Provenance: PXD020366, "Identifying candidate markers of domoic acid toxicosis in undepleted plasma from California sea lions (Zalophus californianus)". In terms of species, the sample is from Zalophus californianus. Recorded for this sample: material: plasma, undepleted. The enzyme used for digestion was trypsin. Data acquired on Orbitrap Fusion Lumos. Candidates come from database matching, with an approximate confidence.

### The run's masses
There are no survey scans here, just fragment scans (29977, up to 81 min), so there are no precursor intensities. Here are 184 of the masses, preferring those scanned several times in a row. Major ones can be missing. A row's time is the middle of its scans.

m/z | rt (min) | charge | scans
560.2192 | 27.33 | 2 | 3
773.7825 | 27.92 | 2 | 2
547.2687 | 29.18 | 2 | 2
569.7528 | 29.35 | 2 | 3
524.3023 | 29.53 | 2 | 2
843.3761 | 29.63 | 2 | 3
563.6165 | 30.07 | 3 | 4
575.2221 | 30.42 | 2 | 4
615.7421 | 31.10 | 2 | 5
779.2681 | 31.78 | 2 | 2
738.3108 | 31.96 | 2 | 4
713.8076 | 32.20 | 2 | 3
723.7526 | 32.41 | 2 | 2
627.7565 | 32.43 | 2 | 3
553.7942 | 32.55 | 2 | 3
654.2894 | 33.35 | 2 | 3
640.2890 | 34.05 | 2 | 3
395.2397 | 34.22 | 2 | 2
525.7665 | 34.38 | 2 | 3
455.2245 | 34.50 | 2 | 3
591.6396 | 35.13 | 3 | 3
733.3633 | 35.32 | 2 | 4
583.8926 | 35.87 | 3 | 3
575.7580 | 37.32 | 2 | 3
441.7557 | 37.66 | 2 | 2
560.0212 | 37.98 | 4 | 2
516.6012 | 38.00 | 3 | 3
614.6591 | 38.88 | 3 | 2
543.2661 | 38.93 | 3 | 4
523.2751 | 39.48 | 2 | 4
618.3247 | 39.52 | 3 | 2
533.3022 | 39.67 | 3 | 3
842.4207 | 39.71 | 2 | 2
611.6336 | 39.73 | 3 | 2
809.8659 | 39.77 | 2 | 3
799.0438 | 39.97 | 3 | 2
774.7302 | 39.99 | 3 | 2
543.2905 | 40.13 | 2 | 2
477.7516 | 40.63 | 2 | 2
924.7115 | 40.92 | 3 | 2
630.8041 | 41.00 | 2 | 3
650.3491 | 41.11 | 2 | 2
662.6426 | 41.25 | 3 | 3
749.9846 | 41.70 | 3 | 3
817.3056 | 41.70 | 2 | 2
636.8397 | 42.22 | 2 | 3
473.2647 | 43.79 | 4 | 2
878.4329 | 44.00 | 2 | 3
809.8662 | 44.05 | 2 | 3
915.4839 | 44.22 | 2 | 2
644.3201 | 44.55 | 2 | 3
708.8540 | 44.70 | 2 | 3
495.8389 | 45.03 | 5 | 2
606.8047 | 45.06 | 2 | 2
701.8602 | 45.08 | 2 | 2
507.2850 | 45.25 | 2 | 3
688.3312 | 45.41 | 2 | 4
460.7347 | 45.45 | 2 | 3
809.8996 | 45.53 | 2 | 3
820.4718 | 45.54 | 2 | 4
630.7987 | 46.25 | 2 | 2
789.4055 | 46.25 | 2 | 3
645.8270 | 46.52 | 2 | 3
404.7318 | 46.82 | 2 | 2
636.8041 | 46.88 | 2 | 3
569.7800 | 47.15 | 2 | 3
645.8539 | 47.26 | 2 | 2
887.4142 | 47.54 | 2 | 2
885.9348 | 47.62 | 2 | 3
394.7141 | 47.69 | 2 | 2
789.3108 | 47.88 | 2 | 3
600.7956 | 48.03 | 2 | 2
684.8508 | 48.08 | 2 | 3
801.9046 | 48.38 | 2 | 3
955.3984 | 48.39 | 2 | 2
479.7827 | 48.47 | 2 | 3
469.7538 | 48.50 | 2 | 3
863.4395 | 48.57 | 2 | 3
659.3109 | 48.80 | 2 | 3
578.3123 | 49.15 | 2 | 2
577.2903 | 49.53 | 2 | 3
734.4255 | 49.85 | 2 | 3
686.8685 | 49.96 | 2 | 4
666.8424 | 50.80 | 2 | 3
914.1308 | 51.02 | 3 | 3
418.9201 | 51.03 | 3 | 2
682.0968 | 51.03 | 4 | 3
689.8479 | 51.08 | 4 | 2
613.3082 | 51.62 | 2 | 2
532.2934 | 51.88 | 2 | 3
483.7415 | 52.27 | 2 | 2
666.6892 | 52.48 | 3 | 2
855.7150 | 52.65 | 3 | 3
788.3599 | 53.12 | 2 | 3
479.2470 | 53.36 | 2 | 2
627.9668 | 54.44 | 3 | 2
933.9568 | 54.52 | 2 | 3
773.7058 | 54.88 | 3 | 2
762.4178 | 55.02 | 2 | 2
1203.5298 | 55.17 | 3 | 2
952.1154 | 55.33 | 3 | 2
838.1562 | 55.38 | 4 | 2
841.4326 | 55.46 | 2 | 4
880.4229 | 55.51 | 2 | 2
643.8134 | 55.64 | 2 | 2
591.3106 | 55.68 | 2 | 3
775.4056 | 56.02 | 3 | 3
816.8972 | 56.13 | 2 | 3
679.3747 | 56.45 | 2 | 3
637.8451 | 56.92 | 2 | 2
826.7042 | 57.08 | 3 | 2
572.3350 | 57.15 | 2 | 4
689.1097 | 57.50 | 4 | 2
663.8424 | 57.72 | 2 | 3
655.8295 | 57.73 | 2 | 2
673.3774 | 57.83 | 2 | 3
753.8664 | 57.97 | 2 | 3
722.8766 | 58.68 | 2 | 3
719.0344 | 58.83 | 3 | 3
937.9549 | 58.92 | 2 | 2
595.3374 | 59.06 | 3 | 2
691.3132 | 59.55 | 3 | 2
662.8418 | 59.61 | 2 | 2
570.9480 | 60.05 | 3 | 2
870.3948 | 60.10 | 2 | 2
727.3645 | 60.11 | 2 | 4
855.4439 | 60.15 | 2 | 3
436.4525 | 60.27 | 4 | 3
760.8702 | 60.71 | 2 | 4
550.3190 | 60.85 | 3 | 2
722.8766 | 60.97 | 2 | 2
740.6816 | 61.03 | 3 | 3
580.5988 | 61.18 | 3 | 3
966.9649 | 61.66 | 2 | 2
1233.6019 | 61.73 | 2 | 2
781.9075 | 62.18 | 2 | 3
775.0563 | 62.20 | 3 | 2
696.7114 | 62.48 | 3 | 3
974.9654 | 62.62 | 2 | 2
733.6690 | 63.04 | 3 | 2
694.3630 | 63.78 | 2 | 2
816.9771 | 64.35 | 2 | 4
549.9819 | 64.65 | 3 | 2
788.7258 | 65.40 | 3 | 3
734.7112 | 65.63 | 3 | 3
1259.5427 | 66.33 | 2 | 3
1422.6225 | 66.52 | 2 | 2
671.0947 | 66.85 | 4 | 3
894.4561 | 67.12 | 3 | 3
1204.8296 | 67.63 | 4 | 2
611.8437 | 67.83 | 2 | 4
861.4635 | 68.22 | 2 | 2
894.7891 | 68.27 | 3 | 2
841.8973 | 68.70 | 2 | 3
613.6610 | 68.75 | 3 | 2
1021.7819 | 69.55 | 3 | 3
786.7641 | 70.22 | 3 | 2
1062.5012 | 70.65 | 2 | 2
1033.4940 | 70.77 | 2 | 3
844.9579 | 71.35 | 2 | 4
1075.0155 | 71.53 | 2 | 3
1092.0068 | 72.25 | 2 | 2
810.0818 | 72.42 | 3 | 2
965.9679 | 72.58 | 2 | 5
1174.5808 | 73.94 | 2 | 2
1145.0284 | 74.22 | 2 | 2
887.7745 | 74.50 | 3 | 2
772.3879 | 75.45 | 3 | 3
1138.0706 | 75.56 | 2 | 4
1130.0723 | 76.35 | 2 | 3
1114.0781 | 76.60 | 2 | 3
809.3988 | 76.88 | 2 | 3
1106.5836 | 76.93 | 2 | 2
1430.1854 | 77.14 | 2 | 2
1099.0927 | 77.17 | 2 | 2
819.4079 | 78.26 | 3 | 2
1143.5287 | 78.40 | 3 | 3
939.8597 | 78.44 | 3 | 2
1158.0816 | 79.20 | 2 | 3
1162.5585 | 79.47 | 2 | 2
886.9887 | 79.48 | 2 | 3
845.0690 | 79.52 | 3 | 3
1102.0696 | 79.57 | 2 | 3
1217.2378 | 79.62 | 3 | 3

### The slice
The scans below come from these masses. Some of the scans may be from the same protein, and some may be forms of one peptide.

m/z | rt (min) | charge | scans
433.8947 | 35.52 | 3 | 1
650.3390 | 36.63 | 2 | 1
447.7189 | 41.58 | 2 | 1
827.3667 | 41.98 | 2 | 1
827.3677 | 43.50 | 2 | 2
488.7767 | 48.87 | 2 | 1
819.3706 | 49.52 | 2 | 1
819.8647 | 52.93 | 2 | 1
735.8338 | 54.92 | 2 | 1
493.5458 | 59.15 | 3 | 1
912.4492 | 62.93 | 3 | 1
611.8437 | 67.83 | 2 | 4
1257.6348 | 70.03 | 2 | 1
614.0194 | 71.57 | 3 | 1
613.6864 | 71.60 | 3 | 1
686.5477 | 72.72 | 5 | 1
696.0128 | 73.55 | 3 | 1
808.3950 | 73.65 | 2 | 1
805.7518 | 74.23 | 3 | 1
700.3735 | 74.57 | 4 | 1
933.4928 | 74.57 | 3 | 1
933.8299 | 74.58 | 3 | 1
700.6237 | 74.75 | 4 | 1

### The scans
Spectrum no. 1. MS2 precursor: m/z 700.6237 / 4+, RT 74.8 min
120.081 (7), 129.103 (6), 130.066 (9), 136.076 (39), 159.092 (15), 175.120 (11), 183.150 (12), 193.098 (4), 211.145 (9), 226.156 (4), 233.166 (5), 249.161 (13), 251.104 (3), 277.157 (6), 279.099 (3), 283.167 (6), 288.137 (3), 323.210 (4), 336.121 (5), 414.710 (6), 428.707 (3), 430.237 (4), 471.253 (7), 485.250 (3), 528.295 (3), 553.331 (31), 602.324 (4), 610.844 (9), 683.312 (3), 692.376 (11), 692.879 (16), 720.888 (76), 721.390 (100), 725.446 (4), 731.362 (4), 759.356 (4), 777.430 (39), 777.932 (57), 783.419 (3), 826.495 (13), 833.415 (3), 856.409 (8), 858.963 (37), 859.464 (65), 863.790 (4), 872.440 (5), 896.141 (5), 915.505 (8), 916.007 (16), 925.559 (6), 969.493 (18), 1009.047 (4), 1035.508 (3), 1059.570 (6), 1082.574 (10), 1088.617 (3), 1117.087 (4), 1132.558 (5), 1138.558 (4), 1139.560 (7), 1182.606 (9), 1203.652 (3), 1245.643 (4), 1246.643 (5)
Proposed sequence: IPPKMDTWLYLGYDYVTALRNLR at M+1 - fairly high
Peak assignments:
ion	m/z
y1	175.12
y9^2	553.33
y10^2	610.84
y11^2	692.38
y12^2	720.89
y13^2	777.43
y14^2	858.96
y15^2	915.51
b2	211.15
b7	783.42
b8	969.49
b8^2	485.25
b9	1082.57
b10	1245.64
y6-NH3	725.45
y7-NH3	826.50
y8-NH3	925.56
y10-NH3	1203.65
a2	183.15
internal-PK	226.16
internal-LY-CO	249.16
internal-YD-CO	251.10
internal-LY	277.16
internal-YD	279.10
internal-TW	288.14
internal-PPK	323.21
internal-GYD	336.12
internal-PKMDTW	759.36
Imm-Y	136.08
Imm-W	159.09
y11^2 isotope	692.88
y12^2 isotope	721.39
y13^2 isotope	777.93
y14^2 isotope	859.46
y15^2 isotope	916.01
b10 isotope	1246.64

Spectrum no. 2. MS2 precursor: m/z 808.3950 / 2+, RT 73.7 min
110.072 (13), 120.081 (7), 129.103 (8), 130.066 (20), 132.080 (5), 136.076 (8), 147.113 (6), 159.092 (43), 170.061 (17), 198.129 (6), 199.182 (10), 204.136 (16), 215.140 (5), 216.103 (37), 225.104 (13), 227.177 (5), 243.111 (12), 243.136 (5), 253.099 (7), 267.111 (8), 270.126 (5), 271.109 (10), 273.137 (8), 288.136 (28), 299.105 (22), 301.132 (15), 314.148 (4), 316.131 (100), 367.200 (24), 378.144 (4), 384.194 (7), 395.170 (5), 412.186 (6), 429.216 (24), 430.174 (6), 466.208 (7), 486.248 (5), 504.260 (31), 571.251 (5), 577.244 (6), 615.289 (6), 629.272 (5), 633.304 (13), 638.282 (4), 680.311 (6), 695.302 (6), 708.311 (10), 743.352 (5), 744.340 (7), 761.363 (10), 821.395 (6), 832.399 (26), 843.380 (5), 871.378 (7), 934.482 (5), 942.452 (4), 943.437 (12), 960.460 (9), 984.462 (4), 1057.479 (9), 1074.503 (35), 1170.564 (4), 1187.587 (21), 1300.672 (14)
Proposed sequence: WELLNQAQEHYGK - high
Peak assignments:
ion	m/z
y1	147.11
y2	204.14
y3	367.20
y4	504.26
y5	633.30
y6	761.36
y7	832.40
y8	960.46
y9	1074.50
y10	1187.59
y11	1300.67
b2	316.13
b3	429.22
y1-H2O	129.10
y4-H2O	486.25
y5-H2O	615.29
y6-H2O	743.35
y6-NH3	744.34
y8-H2O	942.45
y8-NH3	943.44
y9-NH3	1057.48
y10-NH3	1170.56
a2	288.14
internal-LL-CO	199.18
internal-EL-CO	215.14
internal-LL	227.18
internal-NQ	243.11
internal-EL	243.14
internal-EH	267.11
internal-HY-CO	273.14
internal-HY	301.13
internal-NQA	314.15
internal-QEH	395.17
internal-EHY	430.17
internal-AQEH	466.21
Imm-H	110.07
Imm-Y	136.08
Imm-W	159.09

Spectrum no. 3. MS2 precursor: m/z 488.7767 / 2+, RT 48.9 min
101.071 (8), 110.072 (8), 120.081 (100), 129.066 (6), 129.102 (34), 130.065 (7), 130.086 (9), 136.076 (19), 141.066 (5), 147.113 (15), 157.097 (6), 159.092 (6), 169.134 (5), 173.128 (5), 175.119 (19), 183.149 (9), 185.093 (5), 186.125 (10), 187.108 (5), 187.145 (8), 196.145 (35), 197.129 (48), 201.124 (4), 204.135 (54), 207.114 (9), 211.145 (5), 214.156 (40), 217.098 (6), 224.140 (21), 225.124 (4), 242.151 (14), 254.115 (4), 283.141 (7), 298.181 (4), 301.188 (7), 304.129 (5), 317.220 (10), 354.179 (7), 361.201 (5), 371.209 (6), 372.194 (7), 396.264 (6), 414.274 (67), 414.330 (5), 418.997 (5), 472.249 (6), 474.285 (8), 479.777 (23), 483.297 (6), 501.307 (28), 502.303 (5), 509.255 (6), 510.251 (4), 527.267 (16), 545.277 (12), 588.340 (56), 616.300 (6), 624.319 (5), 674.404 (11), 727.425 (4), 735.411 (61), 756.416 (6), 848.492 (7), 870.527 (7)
Proposed sequence: QLFSSPLGK - high
Peak assignments:
ion	m/z
y1	147.11
y2	204.14
y3	317.22
y4	414.27
y5	501.31
y6	588.34
y7	735.41
y8	848.49
b2	242.15
y1-H2O	129.10
y1-NH3	130.09
y2-H2O	186.13
y2-NH3	187.11
y4-H2O	396.26
y5-H2O	483.30
b2-H2O	224.14
b2-NH3	225.12
b3-H2O	371.21
b3-NH3	372.19
b5-H2O	545.28
a1	101.07
a2	214.16
precursor-H2O^2	479.78
internal-SP-CO	157.10
internal-PL-CO	183.15
internal-SP	185.09
internal-PL	211.15
Imm-F	120.08

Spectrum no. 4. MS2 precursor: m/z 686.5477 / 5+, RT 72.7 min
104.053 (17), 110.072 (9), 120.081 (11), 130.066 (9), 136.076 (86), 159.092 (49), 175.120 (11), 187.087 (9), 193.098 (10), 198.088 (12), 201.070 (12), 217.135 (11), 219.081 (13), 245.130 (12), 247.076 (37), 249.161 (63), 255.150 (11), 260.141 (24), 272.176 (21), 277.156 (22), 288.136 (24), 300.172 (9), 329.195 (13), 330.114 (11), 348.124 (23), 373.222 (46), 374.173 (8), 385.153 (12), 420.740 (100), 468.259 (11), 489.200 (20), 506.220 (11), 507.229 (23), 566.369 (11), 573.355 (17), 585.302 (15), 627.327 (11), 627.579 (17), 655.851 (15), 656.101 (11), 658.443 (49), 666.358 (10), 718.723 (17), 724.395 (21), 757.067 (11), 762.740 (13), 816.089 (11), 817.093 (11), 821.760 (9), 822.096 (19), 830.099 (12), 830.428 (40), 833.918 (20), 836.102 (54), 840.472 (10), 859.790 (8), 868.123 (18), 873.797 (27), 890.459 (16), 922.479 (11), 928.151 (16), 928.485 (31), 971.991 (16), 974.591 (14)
Proposed sequence: MDTWLYLGYDYVTALRNLREDVRPDTPR - fairly high
Peak assignments:
ion	m/z
y1	175.12
y2	272.18
y3	373.22
y5	585.30
y7	840.47
y7^2	420.74
y18^3	724.40
y19^3	762.74
y20^3	817.09
y21^3	836.10
y22^3	873.80
y23^3	928.15
b2	247.08
b3	348.12
y2-NH3	255.15
b3-H2O	330.11
a2	219.08
internal-LY-CO	249.16
internal-TW-CO	260.14
internal-LY	277.16
internal-TW	288.14
internal-WL	300.17
internal-DVRP	468.26
Imm-M	104.05
Imm-Y	136.08
Imm-W	159.09
y23^3 isotope	928.49

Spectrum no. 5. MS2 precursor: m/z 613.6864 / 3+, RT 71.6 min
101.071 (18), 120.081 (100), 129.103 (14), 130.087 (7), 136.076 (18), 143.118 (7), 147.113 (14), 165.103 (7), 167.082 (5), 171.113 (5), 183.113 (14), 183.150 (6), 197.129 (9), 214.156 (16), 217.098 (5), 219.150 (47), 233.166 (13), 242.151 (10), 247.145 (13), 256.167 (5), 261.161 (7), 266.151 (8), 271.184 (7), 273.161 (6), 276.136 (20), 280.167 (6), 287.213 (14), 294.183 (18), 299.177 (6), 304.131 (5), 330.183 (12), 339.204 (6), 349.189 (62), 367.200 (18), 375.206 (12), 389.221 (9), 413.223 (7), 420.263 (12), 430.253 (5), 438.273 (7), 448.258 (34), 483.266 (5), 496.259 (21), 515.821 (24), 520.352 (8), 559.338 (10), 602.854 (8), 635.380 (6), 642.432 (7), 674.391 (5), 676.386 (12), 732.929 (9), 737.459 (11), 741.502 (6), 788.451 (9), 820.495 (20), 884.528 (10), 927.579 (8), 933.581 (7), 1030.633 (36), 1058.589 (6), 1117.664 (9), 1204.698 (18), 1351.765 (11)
Proposed sequence: VFQLFSSPLGKDLLFK - high
Peak assignments:
ion	m/z
y1	147.11
y2	294.18
y4	520.35
y5	635.38
y7	820.50
y8	933.58
y9	1030.63
y9^2	515.82
y10	1117.66
y10^2	559.34
y11	1204.70
y11^2	602.85
y12	1351.77
y12^2	676.39
y13^2	732.93
b2	247.15
b3	375.21
y1-H2O	129.10
y1-NH3	130.09
y14-NH3^2	788.45
a2	219.15
internal-LG-CO	143.12
internal-LG	171.11
internal-QL-CO	214.16
internal-LF-CO	233.17
internal-QL	242.15
internal-LF	261.16
internal-FQ	276.14
internal-FQL	389.22
Imm-Q	101.07
Imm-F	120.08

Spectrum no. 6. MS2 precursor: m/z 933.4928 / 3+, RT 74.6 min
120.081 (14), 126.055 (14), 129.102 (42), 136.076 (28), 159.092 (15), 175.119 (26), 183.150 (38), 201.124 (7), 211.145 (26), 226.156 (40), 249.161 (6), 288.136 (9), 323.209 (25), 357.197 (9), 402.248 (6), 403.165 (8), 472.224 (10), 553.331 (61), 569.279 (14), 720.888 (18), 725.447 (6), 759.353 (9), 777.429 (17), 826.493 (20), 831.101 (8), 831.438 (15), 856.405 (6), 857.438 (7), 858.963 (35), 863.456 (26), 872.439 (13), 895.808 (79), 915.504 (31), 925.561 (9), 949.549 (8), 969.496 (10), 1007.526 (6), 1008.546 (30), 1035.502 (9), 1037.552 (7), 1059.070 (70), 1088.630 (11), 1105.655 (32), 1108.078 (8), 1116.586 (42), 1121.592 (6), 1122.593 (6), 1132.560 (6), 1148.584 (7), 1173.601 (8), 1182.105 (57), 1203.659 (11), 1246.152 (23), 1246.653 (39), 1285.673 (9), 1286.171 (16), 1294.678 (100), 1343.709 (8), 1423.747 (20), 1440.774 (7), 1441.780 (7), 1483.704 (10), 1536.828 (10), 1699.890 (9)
Proposed sequence: IPPKMDTWLYLGYDYVTALRNLR - high
Peak assignments:
ion	m/z
y1	175.12
y3	402.25
y9	1105.66
y9^2	553.33
y12	1440.77
y12^2	720.89
y13^2	777.43
y14^2	858.96
y15^2	915.50
y16^2	1008.55
y17^2	1059.07
y18^2	1116.59
y19^2	1182.11
y20^2	1246.15
y20^3	831.10
y21^2	1294.68
y21^3	863.46
y22^3	895.81
b2	211.15
b8	969.50
y6-NH3	725.45
y7-NH3	826.49
y8-NH3	925.56
y9-NH3	1088.63
y10-NH3	1203.66
y12-NH3	1423.75
y13-NH3	1536.83
y14-NH3	1699.89
y18-NH3^2	1108.08
y19-NH3^2	1173.60
y21-H2O^2	1285.67
y21-NH3^2	1286.17
a2	183.15
internal-VT	201.12
internal-PK	226.16
internal-TW	288.14
internal-PPK	323.21
internal-PKM	357.20
internal-DTW	403.17
internal-PKMD	472.22
internal-PPKMD	569.28
internal-PKMDTW	759.35
Imm-Y	136.08
Imm-W	159.09
y20^3 isotope	831.44
y20^2 isotope	1246.65
y12 isotope	1441.78

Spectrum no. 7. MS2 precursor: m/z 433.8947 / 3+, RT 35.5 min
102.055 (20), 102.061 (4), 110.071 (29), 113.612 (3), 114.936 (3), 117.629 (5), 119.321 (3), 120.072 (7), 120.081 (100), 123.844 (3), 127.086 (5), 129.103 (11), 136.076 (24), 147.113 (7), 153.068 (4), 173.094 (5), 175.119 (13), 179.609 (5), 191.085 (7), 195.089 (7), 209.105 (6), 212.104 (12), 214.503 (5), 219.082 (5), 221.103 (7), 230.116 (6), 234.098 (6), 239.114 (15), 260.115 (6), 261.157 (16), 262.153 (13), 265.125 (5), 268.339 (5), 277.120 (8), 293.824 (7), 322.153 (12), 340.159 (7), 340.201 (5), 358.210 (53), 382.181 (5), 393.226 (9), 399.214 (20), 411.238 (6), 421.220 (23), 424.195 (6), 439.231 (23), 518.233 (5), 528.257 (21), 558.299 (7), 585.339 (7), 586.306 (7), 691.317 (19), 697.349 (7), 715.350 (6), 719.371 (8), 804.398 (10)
Proposed sequence: HTTVFENLPNK - high
Peak assignments:
ion	m/z
y1	147.11
y2	261.16
y3	358.21
y3^2	179.61
y5	585.34
b2	239.11
b3	340.16
b4	439.23
b5	586.31
b6	715.35
y1-H2O	129.10
y3-H2O	340.20
y6-NH3	697.35
b2-H2O	221.10
b3-H2O	322.15
b4-H2O	421.22
a4	411.24
internal-PN	212.10
internal-FE	277.12
Imm-E	102.06
Imm-H	110.07
Imm-F	120.08

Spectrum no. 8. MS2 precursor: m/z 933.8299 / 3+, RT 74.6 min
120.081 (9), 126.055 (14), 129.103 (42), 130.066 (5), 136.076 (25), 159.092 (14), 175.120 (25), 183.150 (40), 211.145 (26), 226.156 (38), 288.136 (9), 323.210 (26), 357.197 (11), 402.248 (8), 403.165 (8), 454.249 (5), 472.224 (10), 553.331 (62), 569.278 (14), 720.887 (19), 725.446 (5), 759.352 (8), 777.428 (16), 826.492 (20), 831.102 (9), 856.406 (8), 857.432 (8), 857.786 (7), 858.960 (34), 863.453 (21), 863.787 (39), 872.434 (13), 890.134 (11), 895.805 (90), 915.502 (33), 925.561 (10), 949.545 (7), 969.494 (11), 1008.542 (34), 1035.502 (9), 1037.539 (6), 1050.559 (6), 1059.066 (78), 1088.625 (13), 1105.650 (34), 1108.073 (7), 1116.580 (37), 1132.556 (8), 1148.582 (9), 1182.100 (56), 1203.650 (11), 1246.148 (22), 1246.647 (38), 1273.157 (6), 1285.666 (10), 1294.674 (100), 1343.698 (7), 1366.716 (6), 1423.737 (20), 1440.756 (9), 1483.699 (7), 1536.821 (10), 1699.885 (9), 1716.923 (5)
Proposed sequence: IPPKMDTWLYLGYDYVTALRNLR at M+1 - high
Peak assignments:
ion	m/z
y1	175.12
y3	402.25
y9	1105.65
y9^2	553.33
y12	1440.76
y12^2	720.89
y13^2	777.43
y14	1716.92
y14^2	858.96
y15^2	915.50
y16^2	1008.54
y17^2	1059.07
y18^2	1116.58
y19^2	1182.10
y20^2	1246.15
y20^3	831.10
y21^2	1294.67
y21^3	863.45
y22^3	895.81
b2	211.15
b8	969.49
y6-NH3	725.45
y7-NH3	826.49
y8-NH3	925.56
y9-NH3	1088.63
y10-NH3	1203.65
y11-NH3	1366.72
y12-NH3	1423.74
y13-NH3	1536.82
y14-NH3	1699.89
y17-NH3^2	1050.56
y18-NH3^2	1108.07
y21-H2O^2	1285.67
a2	183.15
internal-PK	226.16
internal-TW	288.14
internal-PPK	323.21
internal-PKM	357.20
internal-DTW	403.17
internal-PPKM	454.25
internal-PKMD	472.22
internal-PPKMD	569.28
internal-PKMDTW	759.35
Imm-Y	136.08
Imm-W	159.09
y21^3 isotope	863.79
y20^2 isotope	1246.65

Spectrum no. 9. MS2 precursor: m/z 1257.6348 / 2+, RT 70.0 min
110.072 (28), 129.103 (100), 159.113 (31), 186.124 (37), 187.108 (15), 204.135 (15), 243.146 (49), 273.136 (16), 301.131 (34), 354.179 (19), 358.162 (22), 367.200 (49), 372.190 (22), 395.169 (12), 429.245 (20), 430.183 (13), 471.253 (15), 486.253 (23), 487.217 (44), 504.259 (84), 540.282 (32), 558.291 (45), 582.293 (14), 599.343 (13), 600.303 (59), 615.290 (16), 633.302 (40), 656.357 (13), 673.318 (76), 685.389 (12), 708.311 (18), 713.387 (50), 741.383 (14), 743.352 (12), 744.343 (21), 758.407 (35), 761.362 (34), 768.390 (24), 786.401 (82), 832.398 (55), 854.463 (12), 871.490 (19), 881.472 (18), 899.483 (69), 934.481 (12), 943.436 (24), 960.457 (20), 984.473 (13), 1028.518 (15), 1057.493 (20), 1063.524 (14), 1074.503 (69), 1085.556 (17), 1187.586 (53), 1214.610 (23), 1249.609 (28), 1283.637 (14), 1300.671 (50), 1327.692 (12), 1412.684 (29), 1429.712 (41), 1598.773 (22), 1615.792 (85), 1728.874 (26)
Relative to scan 2, this peptide measures about 898.48 Da heavier. The peaks in common include that scan's y4, y5, y6, y7, y8, y9, y10 and y11. Shifted by that mass: scan 2's b2 to 1214.61 (b11 here), b3 to 1327.69 (b12 here).
Proposed sequence: SVGGKEDLIWELLNQAQEHYGK - high
Peak assignments:
ion	m/z
y2	204.14
y3	367.20
y4	504.26
y5	633.30
y6	761.36
y7	832.40
y8	960.46
y9	1074.50
y10	1187.59
y11	1300.67
y12	1429.71
y13	1615.79
y14	1728.87
b2	187.11
b5	429.25
b6	558.29
b7	673.32
b8	786.40
b9	899.48
b11	1214.61
b12	1327.69
y1-H2O	129.10
y2-H2O	186.12
y5-H2O	615.29
y6-H2O	743.35
y8-NH3	943.44
y11-NH3	1283.64
y12-NH3	1412.68
y13-NH3	1598.77
b6-H2O	540.28
b8-H2O	768.39
b9-H2O	881.47
a2	159.11
a8	758.41
a9	871.49
internal-GGK	243.15
internal-HY-CO	273.14
internal-HY	301.13
internal-EDL	358.16
internal-GGKE	372.19
internal-QEH	395.17
Imm-H	110.07

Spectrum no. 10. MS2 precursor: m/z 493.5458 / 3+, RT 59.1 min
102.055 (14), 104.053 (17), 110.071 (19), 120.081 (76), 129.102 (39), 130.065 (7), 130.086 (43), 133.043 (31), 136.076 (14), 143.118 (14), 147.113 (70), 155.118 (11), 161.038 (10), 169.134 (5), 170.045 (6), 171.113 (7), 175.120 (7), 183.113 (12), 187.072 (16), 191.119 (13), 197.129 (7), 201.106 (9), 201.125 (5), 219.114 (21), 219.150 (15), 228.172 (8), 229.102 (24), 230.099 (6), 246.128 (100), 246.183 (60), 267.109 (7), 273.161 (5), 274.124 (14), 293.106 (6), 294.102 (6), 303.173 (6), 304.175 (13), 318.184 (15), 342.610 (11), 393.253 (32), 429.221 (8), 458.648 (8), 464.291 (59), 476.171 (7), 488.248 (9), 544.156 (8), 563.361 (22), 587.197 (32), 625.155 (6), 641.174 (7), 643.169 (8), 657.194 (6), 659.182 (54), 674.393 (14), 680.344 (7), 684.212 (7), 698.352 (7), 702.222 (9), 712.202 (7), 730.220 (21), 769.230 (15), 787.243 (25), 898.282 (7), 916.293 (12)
Proposed sequence: C(cam)LMDDAGEVAFVK with an aluminium ion in place of three protons (+23.958 Da); the site is not settled - fairly high
Peak assignments:
ion	m/z
y1	147.11
y2	246.18
y3	393.25
y3^2	197.13
y4	464.29
y5	563.36
b2	274.12
b4	544.16
b5	659.18
b6	730.22
b7	787.24
b8	916.29
y1-H2O	129.10
y1-NH3	130.09
y2-H2O	228.17
y6-H2O	674.39
b5-H2O	641.17
b6-H2O	712.20
b7-H2O	769.23
b8-H2O	898.28
a1	133.04
a2	246.13
a6	702.22
internal-VA-CO	143.12
internal-VA	171.11
internal-DA	187.07
internal-AF-CO	191.12
internal-AF	219.11
internal-VAF	318.18
Imm-E	102.06
Imm-M	104.05
Imm-F	120.08

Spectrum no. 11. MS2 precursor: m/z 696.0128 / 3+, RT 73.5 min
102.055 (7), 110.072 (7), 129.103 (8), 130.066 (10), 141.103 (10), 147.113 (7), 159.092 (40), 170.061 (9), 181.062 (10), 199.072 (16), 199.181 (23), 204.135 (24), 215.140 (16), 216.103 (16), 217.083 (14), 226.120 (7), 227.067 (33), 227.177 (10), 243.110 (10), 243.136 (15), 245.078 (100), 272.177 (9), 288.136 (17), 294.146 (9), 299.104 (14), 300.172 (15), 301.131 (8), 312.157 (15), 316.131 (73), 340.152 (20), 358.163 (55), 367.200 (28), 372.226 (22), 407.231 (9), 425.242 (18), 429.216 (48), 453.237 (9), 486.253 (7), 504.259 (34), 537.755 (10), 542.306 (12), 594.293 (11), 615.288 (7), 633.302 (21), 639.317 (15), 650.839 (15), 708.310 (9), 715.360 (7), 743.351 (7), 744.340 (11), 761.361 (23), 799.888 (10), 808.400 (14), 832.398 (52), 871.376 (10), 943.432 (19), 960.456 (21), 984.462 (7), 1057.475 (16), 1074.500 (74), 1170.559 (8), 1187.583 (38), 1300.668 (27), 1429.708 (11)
Compared with scan 9, this peptide measures about 428.24 Da lighter. Shared peaks include that scan's y5, y6, y7, y8, y9, y10, y11 and y12. Shifted by that mass: that scan's b7 to 245.08 (b2 here), b8 to 358.16 (b3 here).
Proposed sequence: EDLIWELLNQAQEHYGK - high
Peak assignments:
ion	m/z
y1	147.11
y2	204.14
y3	367.20
y4	504.26
y5	633.30
y6	761.36
y7	832.40
y8	960.46
y9	1074.50
y9^2	537.76
y10	1187.58
y10^2	594.29
y11	1300.67
y11^2	650.84
y12	1429.71
y12^2	715.36
y13^2	808.40
b2	245.08
b3	358.16
y1-H2O	129.10
y5-H2O	615.29
y6-H2O	743.35
y6-NH3	744.34
y8-NH3	943.43
y9-NH3	1057.48
y10-NH3	1170.56
y13-NH3^2	799.89
b2-H2O	227.07
b3-H2O	340.15
b4-H2O	453.24
b5-H2O	639.32
a1	102.06
a2	217.08
internal-LI-CO	199.18
internal-EL-CO	215.14
internal-LI	227.18
internal-NQ	243.11
internal-EL	243.14
internal-IW-CO	272.18
internal-WE-CO	288.14
internal-IW	300.17
internal-HY	301.13
internal-WE	316.13
internal-IWE	429.22
Imm-H	110.07
Imm-W	159.09

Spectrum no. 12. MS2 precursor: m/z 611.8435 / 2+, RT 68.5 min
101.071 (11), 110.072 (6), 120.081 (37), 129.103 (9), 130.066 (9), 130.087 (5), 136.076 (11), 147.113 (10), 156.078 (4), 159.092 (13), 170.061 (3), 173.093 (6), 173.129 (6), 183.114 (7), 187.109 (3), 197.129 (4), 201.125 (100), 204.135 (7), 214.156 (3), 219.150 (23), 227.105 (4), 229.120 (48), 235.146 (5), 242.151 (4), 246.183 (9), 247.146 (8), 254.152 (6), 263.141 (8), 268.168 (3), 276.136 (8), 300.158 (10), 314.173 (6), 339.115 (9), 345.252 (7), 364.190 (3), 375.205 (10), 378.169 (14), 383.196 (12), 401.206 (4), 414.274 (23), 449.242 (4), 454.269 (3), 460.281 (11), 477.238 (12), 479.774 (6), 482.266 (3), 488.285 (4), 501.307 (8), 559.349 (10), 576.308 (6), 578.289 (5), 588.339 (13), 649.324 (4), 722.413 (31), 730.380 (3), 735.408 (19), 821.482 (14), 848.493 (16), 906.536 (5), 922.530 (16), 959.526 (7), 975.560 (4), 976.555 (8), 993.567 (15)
Against scan 3, the neutral mass is about 246.13 Da heavier. The peaks in common include that scan's y1, y2, y4, y5, y6, y7 and y8. Moved by the same mass: that scan's b2 to 488.29 (b4 here).
Proposed sequence: VFQLFSSPLGK - high
Peak assignments:
ion	m/z
y1	147.11
y2	204.14
y4	414.27
y5	501.31
y6	588.34
y7	735.41
y8	848.49
y9	976.56
b2	247.15
b3	375.21
b4	488.29
y1-H2O	129.10
y1-NH3	130.09
y2-NH3	187.11
y5-H2O^2	242.15
y9-NH3	959.53
y9-H2O^2	479.77
a2	219.15
internal-PLG	268.17
Imm-Q	101.07
Imm-F	120.08
Probable second peptide in the scan: DLATVYVDVVK [z=2] - b2 229.12, y2 246.18, b3 300.16, y3 345.25, b4 401.21, y4 460.28, y5 559.35, y6 722.41, y7 821.48, y8 922.53, y9 993.57

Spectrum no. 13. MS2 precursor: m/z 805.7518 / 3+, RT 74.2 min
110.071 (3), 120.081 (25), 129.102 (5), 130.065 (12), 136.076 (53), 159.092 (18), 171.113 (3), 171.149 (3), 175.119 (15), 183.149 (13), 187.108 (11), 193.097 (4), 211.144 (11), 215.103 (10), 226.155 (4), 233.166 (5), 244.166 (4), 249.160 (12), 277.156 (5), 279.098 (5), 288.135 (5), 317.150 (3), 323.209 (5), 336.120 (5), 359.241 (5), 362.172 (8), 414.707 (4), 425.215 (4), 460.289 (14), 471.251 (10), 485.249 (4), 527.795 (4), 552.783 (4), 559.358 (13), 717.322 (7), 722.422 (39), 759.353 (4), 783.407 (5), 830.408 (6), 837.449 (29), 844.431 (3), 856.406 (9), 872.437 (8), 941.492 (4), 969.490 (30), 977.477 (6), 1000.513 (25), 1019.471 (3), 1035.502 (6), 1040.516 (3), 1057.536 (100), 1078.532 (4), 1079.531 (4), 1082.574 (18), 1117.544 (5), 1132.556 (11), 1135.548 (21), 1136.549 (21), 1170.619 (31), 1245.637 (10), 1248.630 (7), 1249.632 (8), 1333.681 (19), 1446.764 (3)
Compared with scan 6, this peptide measures about 383.22 Da lighter. Recurring here: that scan's b2, b8 and y1. Moved by the same mass: that scan's y9 to 722.42 (y6 here), y12 to 1057.54 (y9 here).
Proposed sequence: IPPKMDTWLYLGYDYVTALR - high
Peak assignments:
ion	m/z
y1	175.12
y3	359.24
y4	460.29
y5	559.36
y6	722.42
y7	837.45
y8	1000.51
y9	1057.54
y10	1170.62
y11	1333.68
y12	1446.76
b2	211.14
b7	783.41
b8	969.49
b8^2	485.25
b9	1082.57
b10	1245.64
y9-NH3	1040.52
a2	183.15
a8	941.49
internal-LG	171.11
internal-PK	226.16
internal-LY-CO	249.16
internal-LY	277.16
internal-YD	279.10
internal-TW	288.14
internal-PPK	323.21
internal-GYD	336.12
internal-PKMDTW	759.35
Imm-Y	136.08
Imm-W	159.09
Probable second peptide in the scan: DVFLGTFLYEYSR [z=2] - b2 215.10, b3 362.17, y3 425.22, y5 717.32, y6 830.41, y7 977.48, y9 1135.55, y10 1248.63

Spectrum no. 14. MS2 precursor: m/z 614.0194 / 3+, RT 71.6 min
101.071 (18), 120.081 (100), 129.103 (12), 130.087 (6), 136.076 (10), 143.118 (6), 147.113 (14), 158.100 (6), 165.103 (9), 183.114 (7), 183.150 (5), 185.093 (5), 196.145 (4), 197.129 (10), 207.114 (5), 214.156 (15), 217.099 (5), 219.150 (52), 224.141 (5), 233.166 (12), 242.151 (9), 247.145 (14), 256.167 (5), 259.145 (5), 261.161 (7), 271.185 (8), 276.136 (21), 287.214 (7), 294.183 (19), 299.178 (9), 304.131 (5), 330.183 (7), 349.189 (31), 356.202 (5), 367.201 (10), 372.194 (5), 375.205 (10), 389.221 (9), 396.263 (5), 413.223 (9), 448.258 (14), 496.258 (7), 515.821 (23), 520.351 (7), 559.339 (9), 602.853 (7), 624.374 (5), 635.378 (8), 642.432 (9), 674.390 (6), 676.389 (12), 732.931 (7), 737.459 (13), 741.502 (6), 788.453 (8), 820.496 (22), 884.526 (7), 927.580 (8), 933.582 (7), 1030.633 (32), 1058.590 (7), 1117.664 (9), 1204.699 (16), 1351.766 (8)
Proposed sequence: VFQLFSSPLGKDLLFK at M+1 - high
Peak assignments:
ion	m/z
y1	147.11
y2	294.18
y4	520.35
y5	635.38
y7	820.50
y8	933.58
y9	1030.63
y9^2	515.82
y10	1117.66
y10^2	559.34
y11	1204.70
y11^2	602.85
y12	1351.77
y12^2	676.39
y13^2	732.93
b2	247.15
b3	375.21
y1-H2O	129.10
y1-NH3	130.09
y14-NH3^2	788.45
a2	219.15
internal-SP	185.09
internal-QL-CO	214.16
internal-LF-CO	233.17
internal-QL	242.15
internal-LF	261.16
internal-FQ	276.14
internal-FQL	389.22
internal-PLGK	396.26
internal-PLGKDL	624.37
Imm-Q	101.07
Imm-F	120.08

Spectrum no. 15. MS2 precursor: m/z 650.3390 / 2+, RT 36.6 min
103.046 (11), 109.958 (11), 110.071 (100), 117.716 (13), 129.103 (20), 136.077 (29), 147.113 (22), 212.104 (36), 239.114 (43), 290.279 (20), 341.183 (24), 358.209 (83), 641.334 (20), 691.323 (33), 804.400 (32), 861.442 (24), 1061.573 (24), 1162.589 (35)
The same neutral mass as scan 7, in a different charge state. Shared peaks include scan 7's b2, y1 and y3.
Proposed sequence: HTTVFENLPNK - high
Peak assignments:
ion	m/z
y1	147.11
y3	358.21
y7	861.44
y9	1061.57
y10	1162.59
b2	239.11
y1-H2O	129.10
y3-NH3	341.18
precursor-H2O^2	641.33
internal-PN	212.10
Imm-H	110.07

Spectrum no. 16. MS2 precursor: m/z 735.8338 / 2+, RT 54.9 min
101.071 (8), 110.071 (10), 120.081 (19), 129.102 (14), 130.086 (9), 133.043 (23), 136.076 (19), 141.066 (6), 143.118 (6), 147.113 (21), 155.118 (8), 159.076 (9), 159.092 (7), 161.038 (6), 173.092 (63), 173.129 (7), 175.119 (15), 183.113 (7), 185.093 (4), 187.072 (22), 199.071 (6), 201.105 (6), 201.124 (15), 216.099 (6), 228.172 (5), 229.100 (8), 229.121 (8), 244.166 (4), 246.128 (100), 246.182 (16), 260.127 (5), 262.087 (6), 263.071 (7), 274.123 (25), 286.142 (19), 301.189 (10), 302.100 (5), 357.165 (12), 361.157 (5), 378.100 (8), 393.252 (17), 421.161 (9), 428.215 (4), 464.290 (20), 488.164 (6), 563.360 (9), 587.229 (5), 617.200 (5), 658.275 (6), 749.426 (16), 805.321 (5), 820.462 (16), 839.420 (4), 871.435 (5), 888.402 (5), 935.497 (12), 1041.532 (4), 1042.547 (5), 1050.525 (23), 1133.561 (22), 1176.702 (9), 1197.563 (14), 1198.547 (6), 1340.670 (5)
Compared with scan 10, this peptide measures about 7.96 Da lighter. The peaks in common include that scan's b2, y1, y2, y3, y4 and y5.
Proposed sequence: C(cam)LM(ox)DDAGEVAFVK - high
Peak assignments:
ion	m/z
y1	147.11
y2	246.18
y3	393.25
y4	464.29
y5	563.36
y7	749.43
y8	820.46
y9	935.50
y10	1050.53
y11	1197.56
b2	274.12
b3	421.16
y1-H2O	129.10
y1-NH3	130.09
y2-H2O	228.17
y11-CH4SO	1133.56
b3-CH4SO	357.17
a1	133.04
a2	246.13
internal-DA-CO	159.08
internal-DA	187.07
internal-EV-CO	201.12
internal-EV	229.12
internal-M(ox)D	263.07
internal-GEV	286.14
internal-DDA	302.10
internal-M(ox)DD	378.10
Imm-F	120.08

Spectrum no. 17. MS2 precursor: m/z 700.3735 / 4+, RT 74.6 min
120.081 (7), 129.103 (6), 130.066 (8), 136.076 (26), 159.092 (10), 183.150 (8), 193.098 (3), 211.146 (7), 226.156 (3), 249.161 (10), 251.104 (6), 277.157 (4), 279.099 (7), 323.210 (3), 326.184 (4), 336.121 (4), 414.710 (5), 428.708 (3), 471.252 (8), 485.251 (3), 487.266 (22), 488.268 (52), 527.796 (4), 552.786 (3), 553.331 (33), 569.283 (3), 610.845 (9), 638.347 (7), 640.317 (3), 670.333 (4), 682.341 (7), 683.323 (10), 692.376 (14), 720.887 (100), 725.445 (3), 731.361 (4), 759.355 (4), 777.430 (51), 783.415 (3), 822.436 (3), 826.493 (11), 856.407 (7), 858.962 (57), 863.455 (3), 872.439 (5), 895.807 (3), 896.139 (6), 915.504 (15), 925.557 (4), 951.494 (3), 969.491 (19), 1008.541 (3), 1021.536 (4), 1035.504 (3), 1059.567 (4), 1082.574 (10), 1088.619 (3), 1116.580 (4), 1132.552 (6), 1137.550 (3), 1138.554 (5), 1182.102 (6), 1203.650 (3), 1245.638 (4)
Same neutral mass as scan 6, at another charge and at about the same time. Shared peaks include that scan's y13^2, y14^2, y15^2, y16^2, y18^2, y19^2, y21^3 and y22^3.
Proposed sequence: IPPKMDTWLYLGYDYVTALRNLR - high
Peak assignments:
ion	m/z
y9^2	553.33
y10^2	610.85
y11^2	692.38
y12^2	720.89
y13^2	777.43
y14^2	858.96
y15^2	915.50
y16^2	1008.54
y18^2	1116.58
y19^2	1182.10
y21^3	863.46
y22^3	895.81
b2	211.15
b7	783.42
b8	969.49
b8^2	485.25
b9	1082.57
b10	1245.64
y6-NH3	725.45
y7-NH3	826.49
y8-NH3	925.56
y9-NH3	1088.62
y10-NH3	1203.65
a2	183.15
internal-PK	226.16
internal-LY-CO	249.16
internal-YD-CO	251.10
internal-LY	277.16
internal-YD	279.10
internal-PPK	323.21
internal-GYD	336.12
internal-PKMDTW	759.36
Imm-Y	136.08
Imm-W	159.09
y22^3 isotope	896.14

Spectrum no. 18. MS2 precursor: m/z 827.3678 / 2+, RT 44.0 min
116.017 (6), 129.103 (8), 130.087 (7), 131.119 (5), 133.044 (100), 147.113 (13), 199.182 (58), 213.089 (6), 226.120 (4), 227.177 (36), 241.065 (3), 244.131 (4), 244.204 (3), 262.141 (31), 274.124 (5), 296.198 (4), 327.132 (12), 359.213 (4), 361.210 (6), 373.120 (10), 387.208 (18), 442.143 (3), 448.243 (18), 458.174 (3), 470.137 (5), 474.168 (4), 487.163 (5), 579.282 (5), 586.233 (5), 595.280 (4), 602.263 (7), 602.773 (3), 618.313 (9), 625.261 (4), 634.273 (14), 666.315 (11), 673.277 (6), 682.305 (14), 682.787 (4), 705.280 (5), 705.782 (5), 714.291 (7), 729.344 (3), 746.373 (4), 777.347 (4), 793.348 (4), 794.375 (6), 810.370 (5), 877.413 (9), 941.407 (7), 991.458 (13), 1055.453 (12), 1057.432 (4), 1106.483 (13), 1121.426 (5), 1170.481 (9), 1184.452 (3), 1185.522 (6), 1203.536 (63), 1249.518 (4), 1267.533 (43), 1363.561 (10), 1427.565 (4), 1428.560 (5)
Proposed sequence: LLC(cam)PDNM(ox)QSMSVDK - fairly high; else LLC(cam)PDNMQSM(ox)SVDK - very low
Peak assignments, assuming the first:
ion	m/z
y1	147.11
y2	262.14
y3	361.21
y4	448.24
y5	579.28
y6	666.32
y7	794.38
y8	941.41
y9	1055.45
y10	1170.48
y11	1267.53
y11^2	634.27
y12	1427.57
y12^2	714.29
b2	227.18
b3	387.21
y1-H2O	129.10
y1-NH3	130.09
y2-H2O	244.13
y7-NH3	777.35
y8-CH4SO	877.41
y9-CH4SO	991.46
y10-CH4SO	1106.48
y11-CH4SO	1203.54
y11-H2O	1249.52
y11-H2O^2	625.26
y12-CH4SO	1363.56
y12-H2O^2	705.28
a2	199.18
a3	359.21
internal-PD	213.09
internal-LC(cam)	274.12
internal-PDN	327.13
internal-C(cam)PD	373.12
internal-PDNM(ox)	474.17
internal-C(cam)PDN	487.16
Imm-C(cam)	133.04
y12-H2O^2 isotope	705.78
y12 isotope	1428.56

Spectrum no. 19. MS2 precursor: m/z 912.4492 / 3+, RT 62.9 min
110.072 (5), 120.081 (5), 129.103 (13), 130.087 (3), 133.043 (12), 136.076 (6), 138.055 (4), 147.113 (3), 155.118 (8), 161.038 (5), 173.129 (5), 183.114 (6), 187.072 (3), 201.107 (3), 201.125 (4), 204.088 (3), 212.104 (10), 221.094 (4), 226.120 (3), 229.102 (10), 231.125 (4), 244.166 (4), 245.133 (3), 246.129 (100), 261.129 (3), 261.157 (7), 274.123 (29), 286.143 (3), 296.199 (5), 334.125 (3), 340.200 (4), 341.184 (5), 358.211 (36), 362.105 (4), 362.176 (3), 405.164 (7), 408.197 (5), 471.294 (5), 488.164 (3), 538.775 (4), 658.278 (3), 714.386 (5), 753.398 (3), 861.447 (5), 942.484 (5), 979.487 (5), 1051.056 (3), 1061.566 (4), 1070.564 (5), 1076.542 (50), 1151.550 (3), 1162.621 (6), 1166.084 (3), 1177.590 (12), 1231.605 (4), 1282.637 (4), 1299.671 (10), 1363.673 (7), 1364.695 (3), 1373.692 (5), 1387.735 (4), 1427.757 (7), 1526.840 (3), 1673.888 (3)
Compared with scan 15, the neutral mass is about 1435.66 Da heavier. Recurring here: that scan's y1, y3, y7 and y9.
Proposed sequence: C(cam)LMDDAGEVAFVKHTTVFENLPNK - fairly high
Peak assignments:
ion	m/z
y1	147.11
y2	261.16
y3	358.21
y4	471.29
y6	714.39
y7	861.45
y9	1061.57
y10	1162.62
y11	1299.67
y12	1427.76
y13	1526.84
y14	1673.89
y19^2	1051.06
y21^2	1166.08
y22^2	1231.61
b2	274.12
b3	405.16
y1-H2O	129.10
y1-NH3	130.09
y3-H2O	340.20
y3-NH3	341.18
y11-NH3	1282.64
a1	133.04
a2	246.13
internal-TV-CO	173.13
internal-TV-H2O	183.11
internal-DA	187.07
internal-TV	201.13
internal-PN	212.10
internal-LM	245.13
internal-GEV	286.14
internal-MDD	362.11
Imm-H	110.07
Imm-F	120.08

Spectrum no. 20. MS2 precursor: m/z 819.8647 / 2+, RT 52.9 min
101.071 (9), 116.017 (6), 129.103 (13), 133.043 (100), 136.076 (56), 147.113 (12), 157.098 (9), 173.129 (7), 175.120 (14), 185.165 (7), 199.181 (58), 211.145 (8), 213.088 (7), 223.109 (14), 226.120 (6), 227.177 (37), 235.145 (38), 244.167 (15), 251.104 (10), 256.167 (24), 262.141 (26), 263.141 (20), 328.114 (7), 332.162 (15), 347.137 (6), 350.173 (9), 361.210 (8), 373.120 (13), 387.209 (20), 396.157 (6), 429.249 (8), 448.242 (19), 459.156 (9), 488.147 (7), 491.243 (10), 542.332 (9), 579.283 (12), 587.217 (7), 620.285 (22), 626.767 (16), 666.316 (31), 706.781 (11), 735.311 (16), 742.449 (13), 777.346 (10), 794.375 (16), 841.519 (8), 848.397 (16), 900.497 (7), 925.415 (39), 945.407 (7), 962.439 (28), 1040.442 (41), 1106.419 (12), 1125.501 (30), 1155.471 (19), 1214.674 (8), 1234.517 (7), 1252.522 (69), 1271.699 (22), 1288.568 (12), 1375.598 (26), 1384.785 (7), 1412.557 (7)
Against scan 18, the neutral mass is about 15.01 Da lighter. The peaks in common include scan 18's b3, y1, y2, y3, y4, y5, y6 and y7. Moved by the same mass, divided by the ion's charge: that scan's y9 to 1040.44, y10 to 1155.47, y11 to 1252.52, y11^2 to 626.77, y12 to 1412.56.
Proposed sequence: LLC(cam)PDN(deam)MQSMSVDK - high
Peak assignments:
ion	m/z
y1	147.11
y2	262.14
y3	361.21
y4	448.24
y5	579.28
y6	666.32
y7	794.38
y8	925.42
y9	1040.44
y10	1155.47
y11	1252.52
y11^2	626.77
y12	1412.56
y12^2	706.78
b2	227.18
b3	387.21
y1-H2O	129.10
y7-NH3	777.35
y11-H2O	1234.52
a2	199.18
internal-PDN(deam)	328.11
internal-MQS	347.14
internal-C(cam)PD	373.12
internal-PDN(deam)M	459.16
internal-C(cam)PDN(deam)	488.15
internal-PDN(deam)MQ	587.22
Imm-Q	101.07
Imm-C(cam)	133.04

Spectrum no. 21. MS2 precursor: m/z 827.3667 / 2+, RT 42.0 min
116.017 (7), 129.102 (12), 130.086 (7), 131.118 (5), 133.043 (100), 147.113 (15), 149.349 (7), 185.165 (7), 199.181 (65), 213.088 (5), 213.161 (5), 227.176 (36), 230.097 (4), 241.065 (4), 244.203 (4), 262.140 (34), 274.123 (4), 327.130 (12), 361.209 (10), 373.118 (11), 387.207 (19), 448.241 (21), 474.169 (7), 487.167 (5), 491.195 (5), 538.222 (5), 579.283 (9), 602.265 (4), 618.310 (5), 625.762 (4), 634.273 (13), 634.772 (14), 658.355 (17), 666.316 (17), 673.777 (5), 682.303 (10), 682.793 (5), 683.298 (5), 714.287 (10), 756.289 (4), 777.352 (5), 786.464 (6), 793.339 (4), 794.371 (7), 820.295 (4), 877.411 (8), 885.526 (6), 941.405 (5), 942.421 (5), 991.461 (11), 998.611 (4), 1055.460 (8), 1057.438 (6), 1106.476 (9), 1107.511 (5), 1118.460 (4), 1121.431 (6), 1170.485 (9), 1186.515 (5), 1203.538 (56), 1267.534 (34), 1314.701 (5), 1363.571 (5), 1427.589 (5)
The same precursor as scan 18, but 2 min earlier. Shared peaks include that scan's y6, y7, y8, y9, y10, y11, y11^2 and y12^2.
Proposed sequence: LLC(cam)PDNM(ox)QSMSVDK - high
Peak assignments:
ion	m/z
y1	147.11
y2	262.14
y3	361.21
y4	448.24
y5	579.28
y6	666.32
y7	794.37
y8	941.41
y9	1055.46
y10	1170.49
y11	1267.53
y11^2	634.27
y12^2	714.29
b2	227.18
b3	387.21
y1-H2O	129.10
y1-NH3	130.09
y7-NH3	777.35
y8-CH4SO	877.41
y9-CH4SO	991.46
y10-CH4SO	1106.48
y11-CH4SO	1203.54
y11-NH3^2	625.76
y12-CH4SO	1363.57
b9-H2O	1057.44
a2	199.18
internal-PD	213.09
internal-LC(cam)	274.12
internal-PDN	327.13
internal-C(cam)PD	373.12
internal-PDNM(ox)	474.17
Imm-C(cam)	133.04
y11^2 isotope	634.77

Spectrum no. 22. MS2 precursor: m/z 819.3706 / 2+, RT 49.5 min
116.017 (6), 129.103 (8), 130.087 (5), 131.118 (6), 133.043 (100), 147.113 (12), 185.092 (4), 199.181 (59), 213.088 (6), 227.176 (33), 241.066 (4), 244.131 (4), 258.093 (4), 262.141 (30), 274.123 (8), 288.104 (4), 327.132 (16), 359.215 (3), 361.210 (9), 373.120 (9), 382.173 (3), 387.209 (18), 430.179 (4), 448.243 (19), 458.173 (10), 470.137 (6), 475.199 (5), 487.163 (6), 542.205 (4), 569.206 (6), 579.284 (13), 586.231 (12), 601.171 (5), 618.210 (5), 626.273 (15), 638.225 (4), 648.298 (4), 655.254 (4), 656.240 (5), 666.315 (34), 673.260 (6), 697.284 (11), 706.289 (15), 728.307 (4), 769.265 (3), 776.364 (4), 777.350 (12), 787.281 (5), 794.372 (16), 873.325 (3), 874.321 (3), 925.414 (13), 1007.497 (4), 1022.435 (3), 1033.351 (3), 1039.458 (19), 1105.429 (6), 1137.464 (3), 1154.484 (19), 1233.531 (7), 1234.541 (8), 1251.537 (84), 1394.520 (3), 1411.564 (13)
Compared with scan 20, the neutral mass is about 0.99 Da lighter. Shared peaks include that scan's y1, y2, y3, y4, y5, y6, y7 and y8. Moved by the same mass, divided by the ion's charge: that scan's y9 to 1039.46, y10 to 1154.48, y11 to 1251.54, y11^2 to 626.27, y12 to 1411.56.
Proposed sequence: LLC(cam)PDNMQSMSVDK - high
Peak assignments:
ion	m/z
y1	147.11
y2	262.14
y3	361.21
y4	448.24
y5	579.28
y6	666.32
y7	794.37
y8	925.41
y9	1039.46
y10	1154.48
y11	1251.54
y11^2	626.27
y12	1411.56
y12^2	706.29
b2	227.18
b3	387.21
y1-H2O	129.10
y1-NH3	130.09
y2-H2O	244.13
y6-H2O	648.30
y7-H2O	776.36
y7-NH3	777.35
y9-NH3	1022.44
y10-NH3	1137.46
y11-H2O	1233.53
y12-H2O^2	697.28
a2	199.18
a3	359.22
internal-PD-CO	185.09
internal-PD	213.09
internal-C(cam)P	258.09
internal-LC(cam)	274.12
internal-PDN	327.13
internal-C(cam)PD	373.12
internal-PDNM	458.17
internal-C(cam)PDN	487.16
internal-PDNMQ	586.23
internal-PDNMQS	673.26
Imm-C(cam)	133.04
y11-H2O isotope	1234.54

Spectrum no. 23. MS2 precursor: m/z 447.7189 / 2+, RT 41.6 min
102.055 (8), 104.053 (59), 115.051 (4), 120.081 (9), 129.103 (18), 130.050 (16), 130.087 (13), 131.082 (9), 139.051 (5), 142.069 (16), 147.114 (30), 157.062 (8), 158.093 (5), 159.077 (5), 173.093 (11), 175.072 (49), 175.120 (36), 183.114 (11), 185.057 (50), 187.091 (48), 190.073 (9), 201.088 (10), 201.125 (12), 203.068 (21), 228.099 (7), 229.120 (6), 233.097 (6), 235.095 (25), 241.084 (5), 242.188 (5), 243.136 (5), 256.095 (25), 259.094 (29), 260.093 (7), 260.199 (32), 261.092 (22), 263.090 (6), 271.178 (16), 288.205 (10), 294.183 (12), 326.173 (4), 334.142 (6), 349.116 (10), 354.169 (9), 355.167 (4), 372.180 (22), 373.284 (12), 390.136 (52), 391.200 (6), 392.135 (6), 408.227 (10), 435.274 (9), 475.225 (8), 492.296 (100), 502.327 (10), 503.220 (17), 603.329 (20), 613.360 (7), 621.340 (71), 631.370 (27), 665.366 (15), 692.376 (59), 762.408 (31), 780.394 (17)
Proposed sequence: DSAEGFLR - high
Peak assignments:
ion	m/z
y1	175.12
y2	288.21
y3	435.27
y4	492.30
y5	621.34
y6	692.38
b2	203.07
y1-NH3	158.09
y2-NH3	271.18
y5-H2O	603.33
b2-H2O	185.06
b3-H2O	256.10
a2	175.07
internal-EGF	334.14
Imm-E	102.06
Imm-F	120.08
Probable second peptide in the scan: MMEEIIK [z=2] - y1 147.11, y2 260.20, b2 263.09, y3 373.28, b3 392.14, y4 502.33, y5 631.37, y6 762.41

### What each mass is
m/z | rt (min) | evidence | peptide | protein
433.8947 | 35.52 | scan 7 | HTTVFENLPNK | Serotransferrin (A0A6J2CBT6)
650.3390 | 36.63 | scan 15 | HTTVFENLPNK | Serotransferrin (A0A6J2CBT6)
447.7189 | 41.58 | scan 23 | DSAEGFLR | Serotransferrin (A0A6J2CBT6)
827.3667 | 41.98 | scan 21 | LLC(cam)PDNM(ox)QSMSVDK | Serotransferrin (A0A6J2CBT6)
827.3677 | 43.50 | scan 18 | LLC(cam)PDNM(ox)QSMSVDK (site uncertain) | Serotransferrin (A0A6J2CBT6)
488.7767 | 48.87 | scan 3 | QLFSSPLGK | Serotransferrin (A0A6J2CBT6)
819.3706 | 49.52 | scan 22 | LLC(cam)PDNMQSMSVDK | Serotransferrin (A0A6J2CBT6)
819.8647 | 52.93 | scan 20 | LLC(cam)PDN(deam)MQSMSVDK | Serotransferrin (A0A6J2CBT6)
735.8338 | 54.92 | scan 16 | C(cam)LM(ox)DDAGEVAFVK | Serotransferrin (A0A6J2CBT6)
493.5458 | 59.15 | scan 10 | C(cam)LMDDAGEVAFVK and an aluminium ion in place of three protons (+23.958 Da), position not fixed by the fragments | Serotransferrin (A0A6J2CBT6)
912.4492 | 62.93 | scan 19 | C(cam)LMDDAGEVAFVKHTTVFENLPNK | Serotransferrin (A0A6J2CBT6)
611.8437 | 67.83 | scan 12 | VFQLFSSPLGK | Serotransferrin (A0A6J2CBT6)
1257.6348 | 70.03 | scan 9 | SVGGKEDLIWELLNQAQEHYGK | Serotransferrin (A0A6J2CBT6)
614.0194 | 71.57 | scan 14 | VFQLFSSPLGKDLLFK at M+1 | Serotransferrin (A0A6J2CBT6)
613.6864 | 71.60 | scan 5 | VFQLFSSPLGKDLLFK | Serotransferrin (A0A6J2CBT6)
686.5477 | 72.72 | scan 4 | MDTWLYLGYDYVTALRNLREDVRPDTPR | Serotransferrin (A0A6J2CBT6)
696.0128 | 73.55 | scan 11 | EDLIWELLNQAQEHYGK | Serotransferrin (A0A6J2CBT6)
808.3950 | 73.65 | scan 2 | WELLNQAQEHYGK | Serotransferrin (A0A6J2CBT6)
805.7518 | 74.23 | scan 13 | IPPKMDTWLYLGYDYVTALR | Serotransferrin (A0A6J2CBT6)
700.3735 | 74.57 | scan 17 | IPPKMDTWLYLGYDYVTALRNLR | Serotransferrin (A0A6J2CBT6)
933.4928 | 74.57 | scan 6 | IPPKMDTWLYLGYDYVTALRNLR | Serotransferrin (A0A6J2CBT6)
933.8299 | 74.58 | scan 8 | IPPKMDTWLYLGYDYVTALRNLR at M+1 | Serotransferrin (A0A6J2CBT6)
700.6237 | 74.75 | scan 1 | IPPKMDTWLYLGYDYVTALRNLR at M+1 | Serotransferrin (A0A6J2CBT6)

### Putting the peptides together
- Scans 1, 2, 3, 4, 5, 6, 7, 8, 9, 10, 11, 12, 13, 14, 15, 16, 17, 18, 19, 20, 21, 22 and 23: 14 peptides of Serotransferrin (LOC113916747, A0A6J2CBT6). These scans cover residues 218-241, 249-262, 280-301 and 306-361 of its 1006 residues.